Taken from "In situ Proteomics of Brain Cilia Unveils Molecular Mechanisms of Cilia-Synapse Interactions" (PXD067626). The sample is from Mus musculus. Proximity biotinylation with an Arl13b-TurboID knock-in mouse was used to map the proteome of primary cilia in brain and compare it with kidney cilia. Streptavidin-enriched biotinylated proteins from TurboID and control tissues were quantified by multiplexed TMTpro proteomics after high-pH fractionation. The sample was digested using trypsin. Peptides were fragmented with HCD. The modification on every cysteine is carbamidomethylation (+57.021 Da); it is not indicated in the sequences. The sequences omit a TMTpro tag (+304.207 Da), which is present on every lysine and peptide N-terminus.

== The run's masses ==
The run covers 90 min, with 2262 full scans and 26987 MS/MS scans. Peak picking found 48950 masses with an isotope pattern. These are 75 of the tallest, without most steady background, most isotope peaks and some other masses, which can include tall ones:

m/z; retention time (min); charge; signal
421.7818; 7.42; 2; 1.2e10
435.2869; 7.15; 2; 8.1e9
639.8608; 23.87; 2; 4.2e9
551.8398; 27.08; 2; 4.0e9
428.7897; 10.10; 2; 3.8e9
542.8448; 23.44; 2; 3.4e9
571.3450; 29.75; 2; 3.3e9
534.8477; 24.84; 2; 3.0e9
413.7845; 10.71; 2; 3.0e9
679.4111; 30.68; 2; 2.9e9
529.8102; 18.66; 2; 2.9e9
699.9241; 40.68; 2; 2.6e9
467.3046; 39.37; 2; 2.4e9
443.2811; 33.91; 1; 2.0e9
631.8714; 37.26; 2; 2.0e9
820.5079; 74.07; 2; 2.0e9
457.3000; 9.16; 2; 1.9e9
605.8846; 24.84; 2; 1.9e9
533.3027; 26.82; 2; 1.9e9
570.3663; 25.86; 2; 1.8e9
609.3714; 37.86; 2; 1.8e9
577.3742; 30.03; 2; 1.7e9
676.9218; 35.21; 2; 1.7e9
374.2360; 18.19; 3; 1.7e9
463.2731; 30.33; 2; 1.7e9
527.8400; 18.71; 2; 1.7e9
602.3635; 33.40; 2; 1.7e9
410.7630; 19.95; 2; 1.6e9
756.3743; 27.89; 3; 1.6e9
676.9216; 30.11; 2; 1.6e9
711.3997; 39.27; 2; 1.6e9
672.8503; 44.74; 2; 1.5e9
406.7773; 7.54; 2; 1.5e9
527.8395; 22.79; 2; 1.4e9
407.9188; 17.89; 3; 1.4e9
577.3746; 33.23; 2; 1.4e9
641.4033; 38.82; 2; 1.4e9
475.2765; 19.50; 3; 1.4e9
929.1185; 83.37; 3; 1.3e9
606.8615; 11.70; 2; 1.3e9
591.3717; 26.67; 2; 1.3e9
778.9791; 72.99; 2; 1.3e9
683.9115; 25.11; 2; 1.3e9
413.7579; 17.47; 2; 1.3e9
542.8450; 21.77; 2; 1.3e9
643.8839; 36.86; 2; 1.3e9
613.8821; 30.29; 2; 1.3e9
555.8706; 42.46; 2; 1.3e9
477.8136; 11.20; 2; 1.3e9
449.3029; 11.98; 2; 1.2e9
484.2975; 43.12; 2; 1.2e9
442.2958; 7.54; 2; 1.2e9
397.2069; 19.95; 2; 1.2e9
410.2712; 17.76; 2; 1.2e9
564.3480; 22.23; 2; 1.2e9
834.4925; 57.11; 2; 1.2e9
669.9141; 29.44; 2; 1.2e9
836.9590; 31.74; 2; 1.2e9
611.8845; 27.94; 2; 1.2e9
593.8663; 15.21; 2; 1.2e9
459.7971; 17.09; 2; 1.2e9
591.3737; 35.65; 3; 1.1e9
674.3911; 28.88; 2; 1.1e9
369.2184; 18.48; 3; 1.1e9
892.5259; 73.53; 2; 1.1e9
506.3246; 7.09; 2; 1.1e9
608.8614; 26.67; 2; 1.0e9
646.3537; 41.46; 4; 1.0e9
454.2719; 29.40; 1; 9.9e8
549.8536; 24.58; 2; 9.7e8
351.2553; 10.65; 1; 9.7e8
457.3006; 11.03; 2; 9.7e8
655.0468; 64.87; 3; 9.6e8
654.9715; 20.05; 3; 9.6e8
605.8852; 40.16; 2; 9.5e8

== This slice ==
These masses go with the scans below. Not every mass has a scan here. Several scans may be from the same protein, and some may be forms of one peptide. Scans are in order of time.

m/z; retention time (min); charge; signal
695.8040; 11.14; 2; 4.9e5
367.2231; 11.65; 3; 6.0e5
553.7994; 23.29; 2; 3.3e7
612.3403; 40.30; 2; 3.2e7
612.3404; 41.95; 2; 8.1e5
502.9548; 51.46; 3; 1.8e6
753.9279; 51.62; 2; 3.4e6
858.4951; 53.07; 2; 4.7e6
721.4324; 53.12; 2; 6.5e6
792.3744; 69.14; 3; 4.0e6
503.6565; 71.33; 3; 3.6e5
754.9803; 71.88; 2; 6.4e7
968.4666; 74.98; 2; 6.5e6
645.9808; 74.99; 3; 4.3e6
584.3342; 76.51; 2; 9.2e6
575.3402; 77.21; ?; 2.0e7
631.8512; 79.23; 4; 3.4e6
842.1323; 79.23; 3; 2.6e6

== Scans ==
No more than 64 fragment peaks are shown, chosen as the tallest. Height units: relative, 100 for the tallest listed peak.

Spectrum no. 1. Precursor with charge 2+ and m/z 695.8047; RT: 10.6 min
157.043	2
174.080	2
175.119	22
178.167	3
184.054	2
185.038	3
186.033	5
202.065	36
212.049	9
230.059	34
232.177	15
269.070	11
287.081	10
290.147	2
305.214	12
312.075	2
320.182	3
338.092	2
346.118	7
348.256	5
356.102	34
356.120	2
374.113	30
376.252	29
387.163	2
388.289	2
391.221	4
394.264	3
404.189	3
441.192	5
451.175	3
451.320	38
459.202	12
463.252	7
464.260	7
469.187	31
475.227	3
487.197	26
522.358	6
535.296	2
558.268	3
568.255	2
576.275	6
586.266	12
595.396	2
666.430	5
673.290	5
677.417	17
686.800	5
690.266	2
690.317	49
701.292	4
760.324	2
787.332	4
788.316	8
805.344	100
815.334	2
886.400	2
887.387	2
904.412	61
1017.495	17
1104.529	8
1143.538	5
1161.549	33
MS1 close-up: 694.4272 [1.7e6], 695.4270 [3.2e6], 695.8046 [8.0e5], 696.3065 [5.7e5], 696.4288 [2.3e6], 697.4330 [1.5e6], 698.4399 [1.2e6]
Fragment assignments: no ion series assigned
Top hit: no reliable match

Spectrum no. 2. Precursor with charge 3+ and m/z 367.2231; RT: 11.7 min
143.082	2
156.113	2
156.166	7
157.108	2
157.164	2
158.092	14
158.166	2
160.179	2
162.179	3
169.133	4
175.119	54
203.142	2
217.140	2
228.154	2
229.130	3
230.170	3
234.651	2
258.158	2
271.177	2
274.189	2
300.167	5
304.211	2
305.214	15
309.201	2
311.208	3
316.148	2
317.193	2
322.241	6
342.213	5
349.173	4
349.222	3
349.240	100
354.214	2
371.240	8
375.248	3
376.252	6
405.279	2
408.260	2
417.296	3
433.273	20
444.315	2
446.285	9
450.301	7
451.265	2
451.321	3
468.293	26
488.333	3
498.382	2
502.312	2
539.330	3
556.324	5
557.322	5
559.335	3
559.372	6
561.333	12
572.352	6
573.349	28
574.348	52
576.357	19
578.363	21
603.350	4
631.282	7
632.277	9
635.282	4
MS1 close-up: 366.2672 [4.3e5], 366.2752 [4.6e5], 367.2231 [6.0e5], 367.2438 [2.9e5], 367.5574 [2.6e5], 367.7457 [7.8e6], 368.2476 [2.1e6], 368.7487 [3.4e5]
Fragment assignments: y1 +R = 175.119, y2 +V = 274.189, y3 +P = 371.240, y4 +P = 468.293, y4++ = 234.651, y5 +A = 539.330, b1 +Q = 433.273, b2 +Q = 561.333, y1-H2O = 157.108, y1-NH3 = 158.092, y3-NH3 = 354.214, y4-NH3 = 451.265, a1 = 405.279, tag ion = 305.214
Top hit: QQAPPVR (0.99)
Source protein: Dihydropyrimidinase-related protein 2 (Dpysl2, O08553)

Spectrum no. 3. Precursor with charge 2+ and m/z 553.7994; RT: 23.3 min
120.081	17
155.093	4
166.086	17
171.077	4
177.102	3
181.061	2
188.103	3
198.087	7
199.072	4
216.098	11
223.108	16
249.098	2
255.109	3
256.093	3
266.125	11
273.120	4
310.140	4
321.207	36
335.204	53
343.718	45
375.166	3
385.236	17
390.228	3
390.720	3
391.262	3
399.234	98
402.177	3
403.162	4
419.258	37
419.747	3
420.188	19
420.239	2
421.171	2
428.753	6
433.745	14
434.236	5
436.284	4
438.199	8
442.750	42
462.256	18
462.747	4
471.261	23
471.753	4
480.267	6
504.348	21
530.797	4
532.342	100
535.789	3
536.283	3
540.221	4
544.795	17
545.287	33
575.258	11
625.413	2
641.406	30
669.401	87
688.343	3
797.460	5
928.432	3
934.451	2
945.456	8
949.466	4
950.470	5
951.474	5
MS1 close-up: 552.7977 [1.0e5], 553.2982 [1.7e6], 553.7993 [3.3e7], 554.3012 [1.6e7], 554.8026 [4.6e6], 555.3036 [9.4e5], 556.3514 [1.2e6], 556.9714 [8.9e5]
Fragment assignments: y1 +F = 166.086, y2 +G = 223.108, y3 +S = 310.140, y4 +Q = 438.199, y5 +H = 575.258, y6 +L = 688.343, b1 +N = 419.258, b2 +L = 532.342, b3 +H = 669.401, b4 +Q = 797.460, b4++ = 399.234, b5++ +S = 442.750, b6++ +G = 471.261, y4-H2O = 420.188, y4-NH3 = 421.171, b4-H2O++ = 390.228, b4-NH3++ = 390.720, b5-H2O++ = 433.745, b5-NH3++ = 434.236, b6-H2O++ = 462.256, b6-NH3++ = 462.747, a1 = 391.262, a2 = 504.348, a3 = 641.406, precursor-H2O++ = 544.795, precursor-NH3++ = 545.287, internal QS-CO = 188.103, internal QS-H2O = 198.087, internal QS = 216.098, internal QSG-H2O = 255.109, internal HQ = 266.125, internal QSG = 273.120, imm(F) = 120.081
Top hit: NLHQSGF (0.99)
Source protein: Dihydropyrimidinase-related protein 2 (Dpysl2, O08553) (or a close relative)

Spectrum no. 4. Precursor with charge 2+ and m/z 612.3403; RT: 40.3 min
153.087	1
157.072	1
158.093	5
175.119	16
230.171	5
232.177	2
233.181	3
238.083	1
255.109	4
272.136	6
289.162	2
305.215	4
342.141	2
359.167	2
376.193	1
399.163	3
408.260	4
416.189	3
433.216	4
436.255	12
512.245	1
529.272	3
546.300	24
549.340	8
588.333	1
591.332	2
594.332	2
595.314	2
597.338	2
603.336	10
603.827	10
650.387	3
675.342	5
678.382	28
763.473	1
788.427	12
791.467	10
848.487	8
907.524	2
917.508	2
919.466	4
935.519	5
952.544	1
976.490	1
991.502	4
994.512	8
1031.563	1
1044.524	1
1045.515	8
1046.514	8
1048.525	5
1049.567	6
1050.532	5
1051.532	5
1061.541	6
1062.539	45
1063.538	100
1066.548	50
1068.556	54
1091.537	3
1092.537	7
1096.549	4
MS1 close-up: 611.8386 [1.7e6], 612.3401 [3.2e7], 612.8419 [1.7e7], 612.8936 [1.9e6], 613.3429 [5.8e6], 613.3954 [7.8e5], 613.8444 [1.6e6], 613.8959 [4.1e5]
Fragment assignments: y1 +R = 175.119, y2 +N = 289.162, y3 +S = 376.193, y4 +G = 433.216, y5 +L = 546.300, y6 +E = 675.342, y7 +L = 788.427, b1 +M = 436.255, b2 +L = 549.340, b3 +E = 678.382, b4 +L = 791.467, b5 +G = 848.487, b6 +S = 935.519, b7 +N = 1049.567, y1-NH3 = 158.093, y2-NH3 = 272.136, y3-NH3 = 359.167, y4-NH3 = 416.189, y5-NH3 = 529.272, b6-H2O = 917.508, a1 = 408.260, a3 = 650.387, a4 = 763.473, a6 = 907.524, precursor-H2O++ = 603.336, precursor-NH3++ = 603.827, tag ion = 305.215
Top hit: MLELGSNR (0.99)
Source protein: Protein phosphatase 1 regulatory subunit 7 (Ppp1r7, Q3UM45)

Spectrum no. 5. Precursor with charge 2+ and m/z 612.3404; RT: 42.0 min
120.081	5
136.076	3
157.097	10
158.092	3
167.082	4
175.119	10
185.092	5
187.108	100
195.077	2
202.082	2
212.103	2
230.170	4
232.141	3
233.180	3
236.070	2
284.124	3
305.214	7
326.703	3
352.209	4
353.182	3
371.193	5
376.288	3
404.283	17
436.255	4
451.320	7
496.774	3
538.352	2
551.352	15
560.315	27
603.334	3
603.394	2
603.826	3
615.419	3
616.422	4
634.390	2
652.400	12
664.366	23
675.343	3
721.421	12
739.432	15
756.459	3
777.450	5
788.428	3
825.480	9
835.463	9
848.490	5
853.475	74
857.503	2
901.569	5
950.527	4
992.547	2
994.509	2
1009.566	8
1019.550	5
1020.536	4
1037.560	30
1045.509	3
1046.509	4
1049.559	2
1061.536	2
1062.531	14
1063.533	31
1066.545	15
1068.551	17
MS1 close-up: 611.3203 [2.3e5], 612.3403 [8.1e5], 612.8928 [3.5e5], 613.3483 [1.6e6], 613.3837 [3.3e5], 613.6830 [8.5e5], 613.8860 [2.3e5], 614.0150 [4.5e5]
Fragment assignments: y1 +R = 175.119, y5 = 560.315, y6 +D = 675.343, y7 +L = 788.428, b1 +M = 436.255, b3 +LD = 664.366, b4 +I = 777.450, b5 +A = 848.490, b7 +SN = 1049.559, y1-NH3 = 158.092, precursor-H2O++ = 603.334, precursor-NH3++ = 603.826, tag ion = 305.214
Top hit: MLDIASNR (0.99)
Source protein: Protein phosphatase 1 regulatory subunit 7 (Ppp1r7, Q3UM45)

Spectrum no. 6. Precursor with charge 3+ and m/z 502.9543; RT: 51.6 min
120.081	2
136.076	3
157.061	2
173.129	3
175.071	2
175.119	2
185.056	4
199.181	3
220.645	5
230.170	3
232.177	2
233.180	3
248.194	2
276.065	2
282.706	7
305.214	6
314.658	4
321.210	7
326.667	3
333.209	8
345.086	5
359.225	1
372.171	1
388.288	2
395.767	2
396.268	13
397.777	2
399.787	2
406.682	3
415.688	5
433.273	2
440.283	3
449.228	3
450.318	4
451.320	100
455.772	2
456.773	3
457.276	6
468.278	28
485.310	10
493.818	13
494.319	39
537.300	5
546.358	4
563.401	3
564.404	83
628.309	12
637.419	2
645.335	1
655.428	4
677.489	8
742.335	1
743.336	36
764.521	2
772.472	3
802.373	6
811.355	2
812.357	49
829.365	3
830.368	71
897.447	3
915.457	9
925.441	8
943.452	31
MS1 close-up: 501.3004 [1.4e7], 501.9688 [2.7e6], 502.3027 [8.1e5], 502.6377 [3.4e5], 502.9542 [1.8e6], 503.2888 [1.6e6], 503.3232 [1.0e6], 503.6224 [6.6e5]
Fragment assignments: y1 +K = 451.320, y2 +L = 564.404, y2++ = 282.706, y3 +L = 677.489, y4 +S = 764.521, b1 +Y = 468.278, b2 +C = 628.309, b3 +D = 743.336, b4 +S = 830.368, b5 +L = 943.452, b4-H2O = 812.357, b5-H2O = 925.441, a4 = 802.373, a5 = 915.457, internal CD = 276.065, imm(Y) = 136.076, tag ion = 305.214
Top hit: YCDSLLK (0.99)
Source protein: Cullin-1 (Cul1, Q9WTX6)

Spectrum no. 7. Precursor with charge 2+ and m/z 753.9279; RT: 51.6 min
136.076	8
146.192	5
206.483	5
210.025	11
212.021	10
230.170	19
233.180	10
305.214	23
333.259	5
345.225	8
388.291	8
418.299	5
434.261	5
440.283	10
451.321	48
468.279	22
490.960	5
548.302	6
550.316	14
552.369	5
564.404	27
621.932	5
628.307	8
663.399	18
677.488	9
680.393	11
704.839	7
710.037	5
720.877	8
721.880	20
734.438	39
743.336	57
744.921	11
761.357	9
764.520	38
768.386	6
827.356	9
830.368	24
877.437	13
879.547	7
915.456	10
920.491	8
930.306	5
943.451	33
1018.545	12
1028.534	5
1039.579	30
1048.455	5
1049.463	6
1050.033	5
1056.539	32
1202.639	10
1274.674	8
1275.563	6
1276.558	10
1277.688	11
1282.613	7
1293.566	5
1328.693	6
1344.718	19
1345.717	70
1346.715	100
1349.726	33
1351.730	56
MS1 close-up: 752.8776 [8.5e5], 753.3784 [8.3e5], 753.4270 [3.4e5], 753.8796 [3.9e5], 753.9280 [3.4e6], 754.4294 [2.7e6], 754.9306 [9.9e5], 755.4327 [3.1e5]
Same neutral mass as scan 6, at another charge and at about the same time. Recurring here: that scan's b2, b3, b4, b5, y1, y2, y3 and y4.
Fragment assignments: y1 +K = 451.321, y2 +L = 564.404, y3 +L = 677.488, y4 +S = 764.520, y5 +D = 879.547, y6 +C = 1039.579, b1 +Y = 468.279, b2 +C = 628.307, b3 +D = 743.336, b4 +S = 830.368, b5 +L = 943.451, b6 +L = 1056.539, a5 = 915.456, a6 = 1028.534, precursor-H2O++ = 744.921, imm(Y) = 136.076, tag ion = 305.214
Top hit: YCDSLLK (0.99)
Source protein: Cullin-1 (Cul1, Q9WTX6)

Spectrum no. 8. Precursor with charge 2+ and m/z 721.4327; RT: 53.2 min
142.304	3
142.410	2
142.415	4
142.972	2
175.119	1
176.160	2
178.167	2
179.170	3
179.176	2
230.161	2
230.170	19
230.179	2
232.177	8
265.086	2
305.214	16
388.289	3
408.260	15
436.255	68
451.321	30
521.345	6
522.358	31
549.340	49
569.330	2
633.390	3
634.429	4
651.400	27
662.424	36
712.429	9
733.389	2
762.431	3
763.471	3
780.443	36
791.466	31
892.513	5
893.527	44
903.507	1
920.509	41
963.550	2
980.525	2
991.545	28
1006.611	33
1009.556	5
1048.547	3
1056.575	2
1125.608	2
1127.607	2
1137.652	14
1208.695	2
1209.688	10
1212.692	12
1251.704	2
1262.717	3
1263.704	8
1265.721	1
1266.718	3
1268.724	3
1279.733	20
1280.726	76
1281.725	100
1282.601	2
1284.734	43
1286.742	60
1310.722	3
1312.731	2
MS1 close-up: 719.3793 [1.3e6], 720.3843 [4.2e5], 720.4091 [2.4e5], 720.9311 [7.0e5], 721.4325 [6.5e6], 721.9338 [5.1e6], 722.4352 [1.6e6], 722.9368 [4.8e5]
Fragment assignments: y1 +K = 451.321, y2 +A = 522.358, y3 +E = 651.400, y4 +E = 780.443, y5 +I = 893.527, y6 +I = 1006.611, b1 +M = 436.255, b2 +I = 549.340, b3 +I = 662.424, b4 +E = 791.466, b5 +E = 920.509, b6 +A = 991.545, y3-H2O = 633.390, y4-H2O = 762.431, a1 = 408.260, a2 = 521.345, a3 = 634.429, a4 = 763.471, a5 = 892.513, a6 = 963.550, precursor-H2O++ = 712.429, tag ion = 305.214
Top hit: MIIEEAK (0.99)
Source protein: T-complex protein 1 subunit epsilon (Cct5, P80316)

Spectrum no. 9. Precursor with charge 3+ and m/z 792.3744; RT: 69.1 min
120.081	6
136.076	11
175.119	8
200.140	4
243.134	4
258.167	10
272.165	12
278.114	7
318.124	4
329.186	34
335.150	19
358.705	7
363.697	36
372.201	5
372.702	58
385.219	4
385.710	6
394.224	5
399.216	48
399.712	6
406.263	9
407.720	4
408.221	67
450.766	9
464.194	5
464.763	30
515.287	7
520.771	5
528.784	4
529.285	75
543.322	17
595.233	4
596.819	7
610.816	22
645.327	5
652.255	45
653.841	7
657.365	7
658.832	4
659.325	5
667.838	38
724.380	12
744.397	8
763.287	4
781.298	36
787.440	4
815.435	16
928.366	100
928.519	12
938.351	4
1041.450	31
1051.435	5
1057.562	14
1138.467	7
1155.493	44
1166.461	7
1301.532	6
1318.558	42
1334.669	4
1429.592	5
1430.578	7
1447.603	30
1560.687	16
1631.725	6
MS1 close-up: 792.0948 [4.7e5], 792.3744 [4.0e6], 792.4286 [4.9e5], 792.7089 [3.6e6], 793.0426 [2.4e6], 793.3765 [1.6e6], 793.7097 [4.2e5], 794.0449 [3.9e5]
Fragment assignments: y1 +R = 175.119, y2 +C = 335.150, y3 +E = 464.194, y4 +M = 595.233, y5 +G = 652.255, y6 +E = 781.298, y7 +F = 928.366, y8 +I = 1041.450, y9 +N = 1155.493, y10 +Y = 1318.558, y11 +E = 1447.603, y12 +L = 1560.687, y13 +A = 1631.725, b1 +T = 406.263, b2 +H = 543.322, b2++ = 272.165, b3 +N = 657.365, b3++ = 329.186, b4 +S = 744.397, b4++ = 372.702, b5 +A = 815.435, b5++ = 408.221, b6 +L = 928.519, b6++ = 464.763, b7 +E = 1057.562, b7++ = 529.285, b8++ +Y = 610.816, b9 +N = 1334.669, b9++ = 667.838, b10++ +I = 724.380, y2-NH3 = 318.124, y6-H2O = 763.287, y9-NH3 = 1138.467, y10-NH3 = 1301.532, y11-H2O = 1429.592, y11-NH3 = 1430.578, b4-H2O++ = 363.697, b5-H2O++ = 399.216, b5-NH3++ = 399.712, b7-NH3++ = 520.771, b9-H2O++ = 658.832, b9-NH3++ = 659.325, a5 = 787.440, internal LE = 243.134, internal YN = 278.114, imm(F) = 120.081, imm(Y) = 136.076
Top hit: THNSALEYNIFEGMECR (0.99)
Source protein: Dihydropyrimidinase-related protein 2 (Dpysl2, O08553)

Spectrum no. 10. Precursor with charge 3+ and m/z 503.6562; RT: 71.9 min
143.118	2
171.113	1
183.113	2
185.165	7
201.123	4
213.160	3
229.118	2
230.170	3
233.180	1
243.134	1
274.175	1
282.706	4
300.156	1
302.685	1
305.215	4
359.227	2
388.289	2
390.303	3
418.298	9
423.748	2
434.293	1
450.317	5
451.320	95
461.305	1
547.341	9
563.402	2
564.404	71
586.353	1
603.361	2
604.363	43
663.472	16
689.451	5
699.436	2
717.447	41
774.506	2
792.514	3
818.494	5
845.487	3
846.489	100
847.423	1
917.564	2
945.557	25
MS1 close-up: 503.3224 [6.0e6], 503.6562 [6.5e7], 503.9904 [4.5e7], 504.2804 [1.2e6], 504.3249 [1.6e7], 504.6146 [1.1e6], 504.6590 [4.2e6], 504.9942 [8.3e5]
Fragment assignments: y1 +K = 451.320, y2 +L = 564.404, y2++ = 282.706, y3 +V = 663.472, y4 +E = 792.514, b1 +I = 418.298, b2 +E = 547.341, b3 +G = 604.363, b4 +L = 717.447, b5 +E = 846.489, b6 +V = 945.557, y1-NH3 = 434.293, y4-H2O = 774.506, b3-H2O = 586.353, b4-H2O = 699.436, a1 = 390.303, a4 = 689.451, a5 = 818.494, a6 = 917.564, internal GL-CO = 143.118, internal GL = 171.113, internal VL-CO = 185.165, internal EV-CO = 201.123, internal VL = 213.160, internal EV = 229.118, internal LE = 243.134, internal EGL = 300.156, tag ion = 305.215
Top hit: IEGLEVLK (0.99)
Source protein: Protein phosphatase 1 regulatory subunit 7 (Ppp1r7, Q3UM45)

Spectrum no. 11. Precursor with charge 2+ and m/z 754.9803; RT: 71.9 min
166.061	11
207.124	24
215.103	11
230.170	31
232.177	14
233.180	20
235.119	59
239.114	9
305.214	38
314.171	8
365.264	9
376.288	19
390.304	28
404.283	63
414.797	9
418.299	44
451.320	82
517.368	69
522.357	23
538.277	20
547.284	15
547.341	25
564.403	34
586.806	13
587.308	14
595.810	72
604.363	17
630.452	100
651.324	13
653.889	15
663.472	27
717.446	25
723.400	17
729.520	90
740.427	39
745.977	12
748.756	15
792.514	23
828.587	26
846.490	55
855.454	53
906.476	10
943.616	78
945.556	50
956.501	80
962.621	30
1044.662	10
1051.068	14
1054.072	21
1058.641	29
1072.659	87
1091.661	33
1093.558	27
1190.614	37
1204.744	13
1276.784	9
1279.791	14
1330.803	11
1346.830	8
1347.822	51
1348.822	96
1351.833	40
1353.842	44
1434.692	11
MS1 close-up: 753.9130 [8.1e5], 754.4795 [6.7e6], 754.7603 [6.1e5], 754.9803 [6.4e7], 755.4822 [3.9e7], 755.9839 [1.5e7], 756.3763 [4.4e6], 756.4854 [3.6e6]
The same neutral mass as scan 10, at another charge and at about the same time. Recurring here: that scan's b3, b4, b5, b6, y1, y2, y3 and y4.
Fragment assignments: y1 +K = 451.320, y2 +L = 564.403, y3 +V = 663.472, y4 +E = 792.514, y6 +GL = 962.621, y7 +E = 1091.661, b1 +I = 418.299, b2 +E = 547.341, b3 +G = 604.363, b4 +L = 717.446, b5 +E = 846.490, b6 +V = 945.556, b7 +L = 1058.641, a1 = 390.304, precursor-H2O++ = 745.977, tag ion = 305.214
Top hit: IEGLEVLK (0.99)
Source protein: Protein phosphatase 1 regulatory subunit 7 (Ppp1r7, Q3UM45)

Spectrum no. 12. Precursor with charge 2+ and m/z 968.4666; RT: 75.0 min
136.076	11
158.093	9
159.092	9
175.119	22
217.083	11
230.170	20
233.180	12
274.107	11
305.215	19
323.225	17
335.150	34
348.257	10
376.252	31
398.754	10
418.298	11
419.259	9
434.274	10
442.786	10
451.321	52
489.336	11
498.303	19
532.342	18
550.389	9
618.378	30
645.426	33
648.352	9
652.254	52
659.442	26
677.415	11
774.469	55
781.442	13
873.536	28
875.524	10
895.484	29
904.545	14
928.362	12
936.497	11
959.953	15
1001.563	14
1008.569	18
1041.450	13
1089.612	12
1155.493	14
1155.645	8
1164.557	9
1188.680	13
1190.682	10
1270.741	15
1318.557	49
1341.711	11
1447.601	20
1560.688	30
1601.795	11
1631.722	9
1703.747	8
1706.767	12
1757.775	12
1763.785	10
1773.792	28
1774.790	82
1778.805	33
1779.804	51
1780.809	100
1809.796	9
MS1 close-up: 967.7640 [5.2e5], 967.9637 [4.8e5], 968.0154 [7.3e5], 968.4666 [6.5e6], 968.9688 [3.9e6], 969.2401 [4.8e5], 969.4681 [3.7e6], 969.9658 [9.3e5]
Compared with scan 9, the neutral mass is about 439.18 Da lighter. The peaks in common include that scan's y2, y5, y7, y8, y9, y10, y11 and y12. Moved by the same mass: that scan's b5 to 376.252 (b1 here), b6 to 489.336 (b2 here), b7 to 618.378 (b3 here), b9 to 895.484 (b5 here).
Fragment assignments: y1 +R = 175.119, y2 +C = 335.150, y5 +GME = 652.254, y7 +FE = 928.362, y8 +I = 1041.450, y9 +N = 1155.493, y10 +Y = 1318.557, y11 +E = 1447.601, y12 +L = 1560.688, b1 +A = 376.252, b2 +L = 489.336, b3 +E = 618.378, b4 +Y = 781.442, b5 +N = 895.484, b6 +I = 1008.569, b7 +F = 1155.645, b9 +EG = 1341.711, b11 +ME = 1601.795, y1-NH3 = 158.093, a1 = 348.257, precursor-NH3++ = 959.953, imm(Y) = 136.076, tag ion = 305.215
Top hit: ALEYNIFEGMECR (0.99)
Source protein: Dihydropyrimidinase-related protein 2 (Dpysl2, O08553)

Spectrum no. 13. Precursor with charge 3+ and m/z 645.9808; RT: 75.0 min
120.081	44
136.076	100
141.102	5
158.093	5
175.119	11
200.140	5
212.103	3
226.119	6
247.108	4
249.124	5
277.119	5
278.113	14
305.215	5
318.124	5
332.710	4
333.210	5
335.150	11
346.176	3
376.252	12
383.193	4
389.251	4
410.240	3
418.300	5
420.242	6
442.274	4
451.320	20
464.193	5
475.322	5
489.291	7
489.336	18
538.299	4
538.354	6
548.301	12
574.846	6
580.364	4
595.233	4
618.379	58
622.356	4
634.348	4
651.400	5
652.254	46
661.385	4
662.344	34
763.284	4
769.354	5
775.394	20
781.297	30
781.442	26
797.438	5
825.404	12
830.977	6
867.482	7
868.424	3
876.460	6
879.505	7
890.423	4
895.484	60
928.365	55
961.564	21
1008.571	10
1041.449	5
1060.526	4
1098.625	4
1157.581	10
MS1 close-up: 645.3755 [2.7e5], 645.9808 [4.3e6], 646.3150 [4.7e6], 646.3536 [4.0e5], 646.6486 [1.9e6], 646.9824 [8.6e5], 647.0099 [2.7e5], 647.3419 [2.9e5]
The same neutral mass as scan 12, in a different charge state and at about the same time. The peaks in common include that scan's b4, b5, b6, y1, y2, y5, y7 and y8.
Fragment assignments: y1 +R = 175.119, y2 +C = 335.150, y3 +E = 464.193, y4 +M = 595.233, y5 +G = 652.254, y6 +E = 781.297, y7 +F = 928.365, y8 +I = 1041.449, b1 +A = 376.252, b2 +L = 489.336, b3 +E = 618.379, b4 +Y = 781.442, b5 +N = 895.484, b6 +I = 1008.571, y1-NH3 = 158.093, y2-NH3 = 318.124, y6-H2O = 763.284, internal FE-CO = 249.124, internal FE = 277.119, internal YN = 278.113, imm(F) = 120.081, imm(Y) = 136.076, tag ion = 305.215
Top hit: ALEYNIFEGMECR (0.99)
Source protein: Dihydropyrimidinase-related protein 2 (Dpysl2, O08553)

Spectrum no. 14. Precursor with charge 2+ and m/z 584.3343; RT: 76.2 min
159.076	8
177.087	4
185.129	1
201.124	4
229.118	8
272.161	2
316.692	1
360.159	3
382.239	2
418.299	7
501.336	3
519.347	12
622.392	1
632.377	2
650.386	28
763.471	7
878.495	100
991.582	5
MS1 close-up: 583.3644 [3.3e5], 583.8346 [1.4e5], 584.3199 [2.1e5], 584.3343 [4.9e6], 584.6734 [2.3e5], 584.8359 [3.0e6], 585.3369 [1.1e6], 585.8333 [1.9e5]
Fragment assignments: y2 +AS = 177.087, b1 +L = 418.299, b2 +T = 519.347, b3 +M = 650.386, b4 +L = 763.471, b5 +D = 878.495, b6 +I = 991.582, y2-H2O = 159.076, y3-H2O = 272.161, b2-H2O = 501.336, b3-H2O = 632.377, a3 = 622.392, internal IA = 185.129, internal LD-CO = 201.124, internal LD = 229.118, internal MLD = 360.159
Top hit: LTMLDIAS (0.99)
Source protein: Protein phosphatase 1 regulatory subunit 7 (Ppp1r7, Q3UM45)

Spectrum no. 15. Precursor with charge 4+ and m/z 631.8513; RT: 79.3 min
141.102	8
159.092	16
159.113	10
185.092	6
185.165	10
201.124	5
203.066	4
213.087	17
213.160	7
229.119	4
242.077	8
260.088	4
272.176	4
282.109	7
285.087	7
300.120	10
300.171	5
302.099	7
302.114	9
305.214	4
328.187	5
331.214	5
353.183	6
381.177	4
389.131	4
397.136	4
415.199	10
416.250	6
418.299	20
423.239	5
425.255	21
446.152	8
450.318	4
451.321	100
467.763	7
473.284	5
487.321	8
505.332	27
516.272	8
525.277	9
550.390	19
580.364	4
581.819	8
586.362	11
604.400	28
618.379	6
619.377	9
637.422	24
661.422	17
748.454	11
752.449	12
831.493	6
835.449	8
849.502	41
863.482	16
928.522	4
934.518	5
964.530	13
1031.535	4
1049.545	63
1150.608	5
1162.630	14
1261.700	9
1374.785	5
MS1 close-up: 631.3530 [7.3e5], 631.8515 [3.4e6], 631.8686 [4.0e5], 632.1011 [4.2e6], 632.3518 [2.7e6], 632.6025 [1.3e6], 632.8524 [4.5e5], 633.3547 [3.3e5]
Fragment assignments: y1 +K = 451.321, y2 +V = 550.390, y3 +S = 637.422, y4 +D = 752.449, y5 +P = 849.502, y5++ = 425.255, y6 +D = 964.530, y7 +W = 1150.608, b1 +I = 418.299, b2 +S = 505.332, b3 +V = 604.400, b4 +G = 661.422, b5 +S = 748.454, b6 +D = 863.482, b7 +A = 934.518, b8 +D = 1049.545, b9 +L = 1162.630, b10 +V = 1261.700, b11 +I = 1374.785, y5-H2O = 831.493, y5-H2O++ = 416.250, b2-H2O = 487.321, b8-H2O = 1031.535, internal DP-CO = 185.092, internal LV-CO = 185.165, internal DL-CO = 201.124, internal SD = 203.066, internal DP = 213.087, internal LV = 213.160, internal DL = 229.119, internal GSD-H2O = 242.077, internal GSD = 260.088, internal IW-CO = 272.176, internal PDS-H2O = 282.109, internal PDS = 300.120, internal IW = 300.171, internal DAD = 302.099, internal WD = 302.114, internal DLV = 328.187, internal SDAD = 389.131, internal IWD = 415.199, imm(W) = 159.092, tag ion = 305.214
Top hit: ISVGSDADLVIWDPDSVK (0.99)
Source protein: Dihydropyrimidinase-related protein 2 (Dpysl2, O08553)

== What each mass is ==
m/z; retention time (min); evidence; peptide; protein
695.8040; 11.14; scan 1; no label; -
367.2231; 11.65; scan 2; QQAPPVR; Dpysl2
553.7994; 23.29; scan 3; NLHQSGF; Dpysl2 (or a close relative)
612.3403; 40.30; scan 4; MLELGSNR; Ppp1r7
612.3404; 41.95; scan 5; MLDIASNR; Ppp1r7
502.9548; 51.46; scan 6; YCDSLLK; Cul1
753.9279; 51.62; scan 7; YCDSLLK; Cul1
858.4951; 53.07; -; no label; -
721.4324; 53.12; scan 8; MIIEEAK; Cct5
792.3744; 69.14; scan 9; THNSALEYNIFEGMECR; Dpysl2
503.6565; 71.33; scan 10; IEGLEVLK; Ppp1r7
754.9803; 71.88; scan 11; IEGLEVLK; Ppp1r7
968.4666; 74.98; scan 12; ALEYNIFEGMECR; Dpysl2
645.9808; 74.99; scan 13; ALEYNIFEGMECR; Dpysl2
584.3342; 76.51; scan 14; LTMLDIAS; Ppp1r7
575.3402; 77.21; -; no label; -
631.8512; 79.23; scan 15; ISVGSDADLVIWDPDSVK; Dpysl2
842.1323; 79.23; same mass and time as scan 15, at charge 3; ISVGSDADLVIWDPDSVK; Dpysl2

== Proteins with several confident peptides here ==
- Scans 2, 3, 9, 12, 13 and 15: 5 peptides of Dihydropyrimidinase-related protein 2 (Dpysl2, O08553). These scans cover residues 401-418, 424-440 and 526-539 of its 572 residues. 1 of the peptides could also come from a close relative.
- Scans 4, 5, 10, 11 and 14: 4 peptides of Protein phosphatase 1 regulatory subunit 7 (Ppp1r7, Q3UM45). These scans cover residues 92-99, 191-198 and 277-286 of its 361 residues.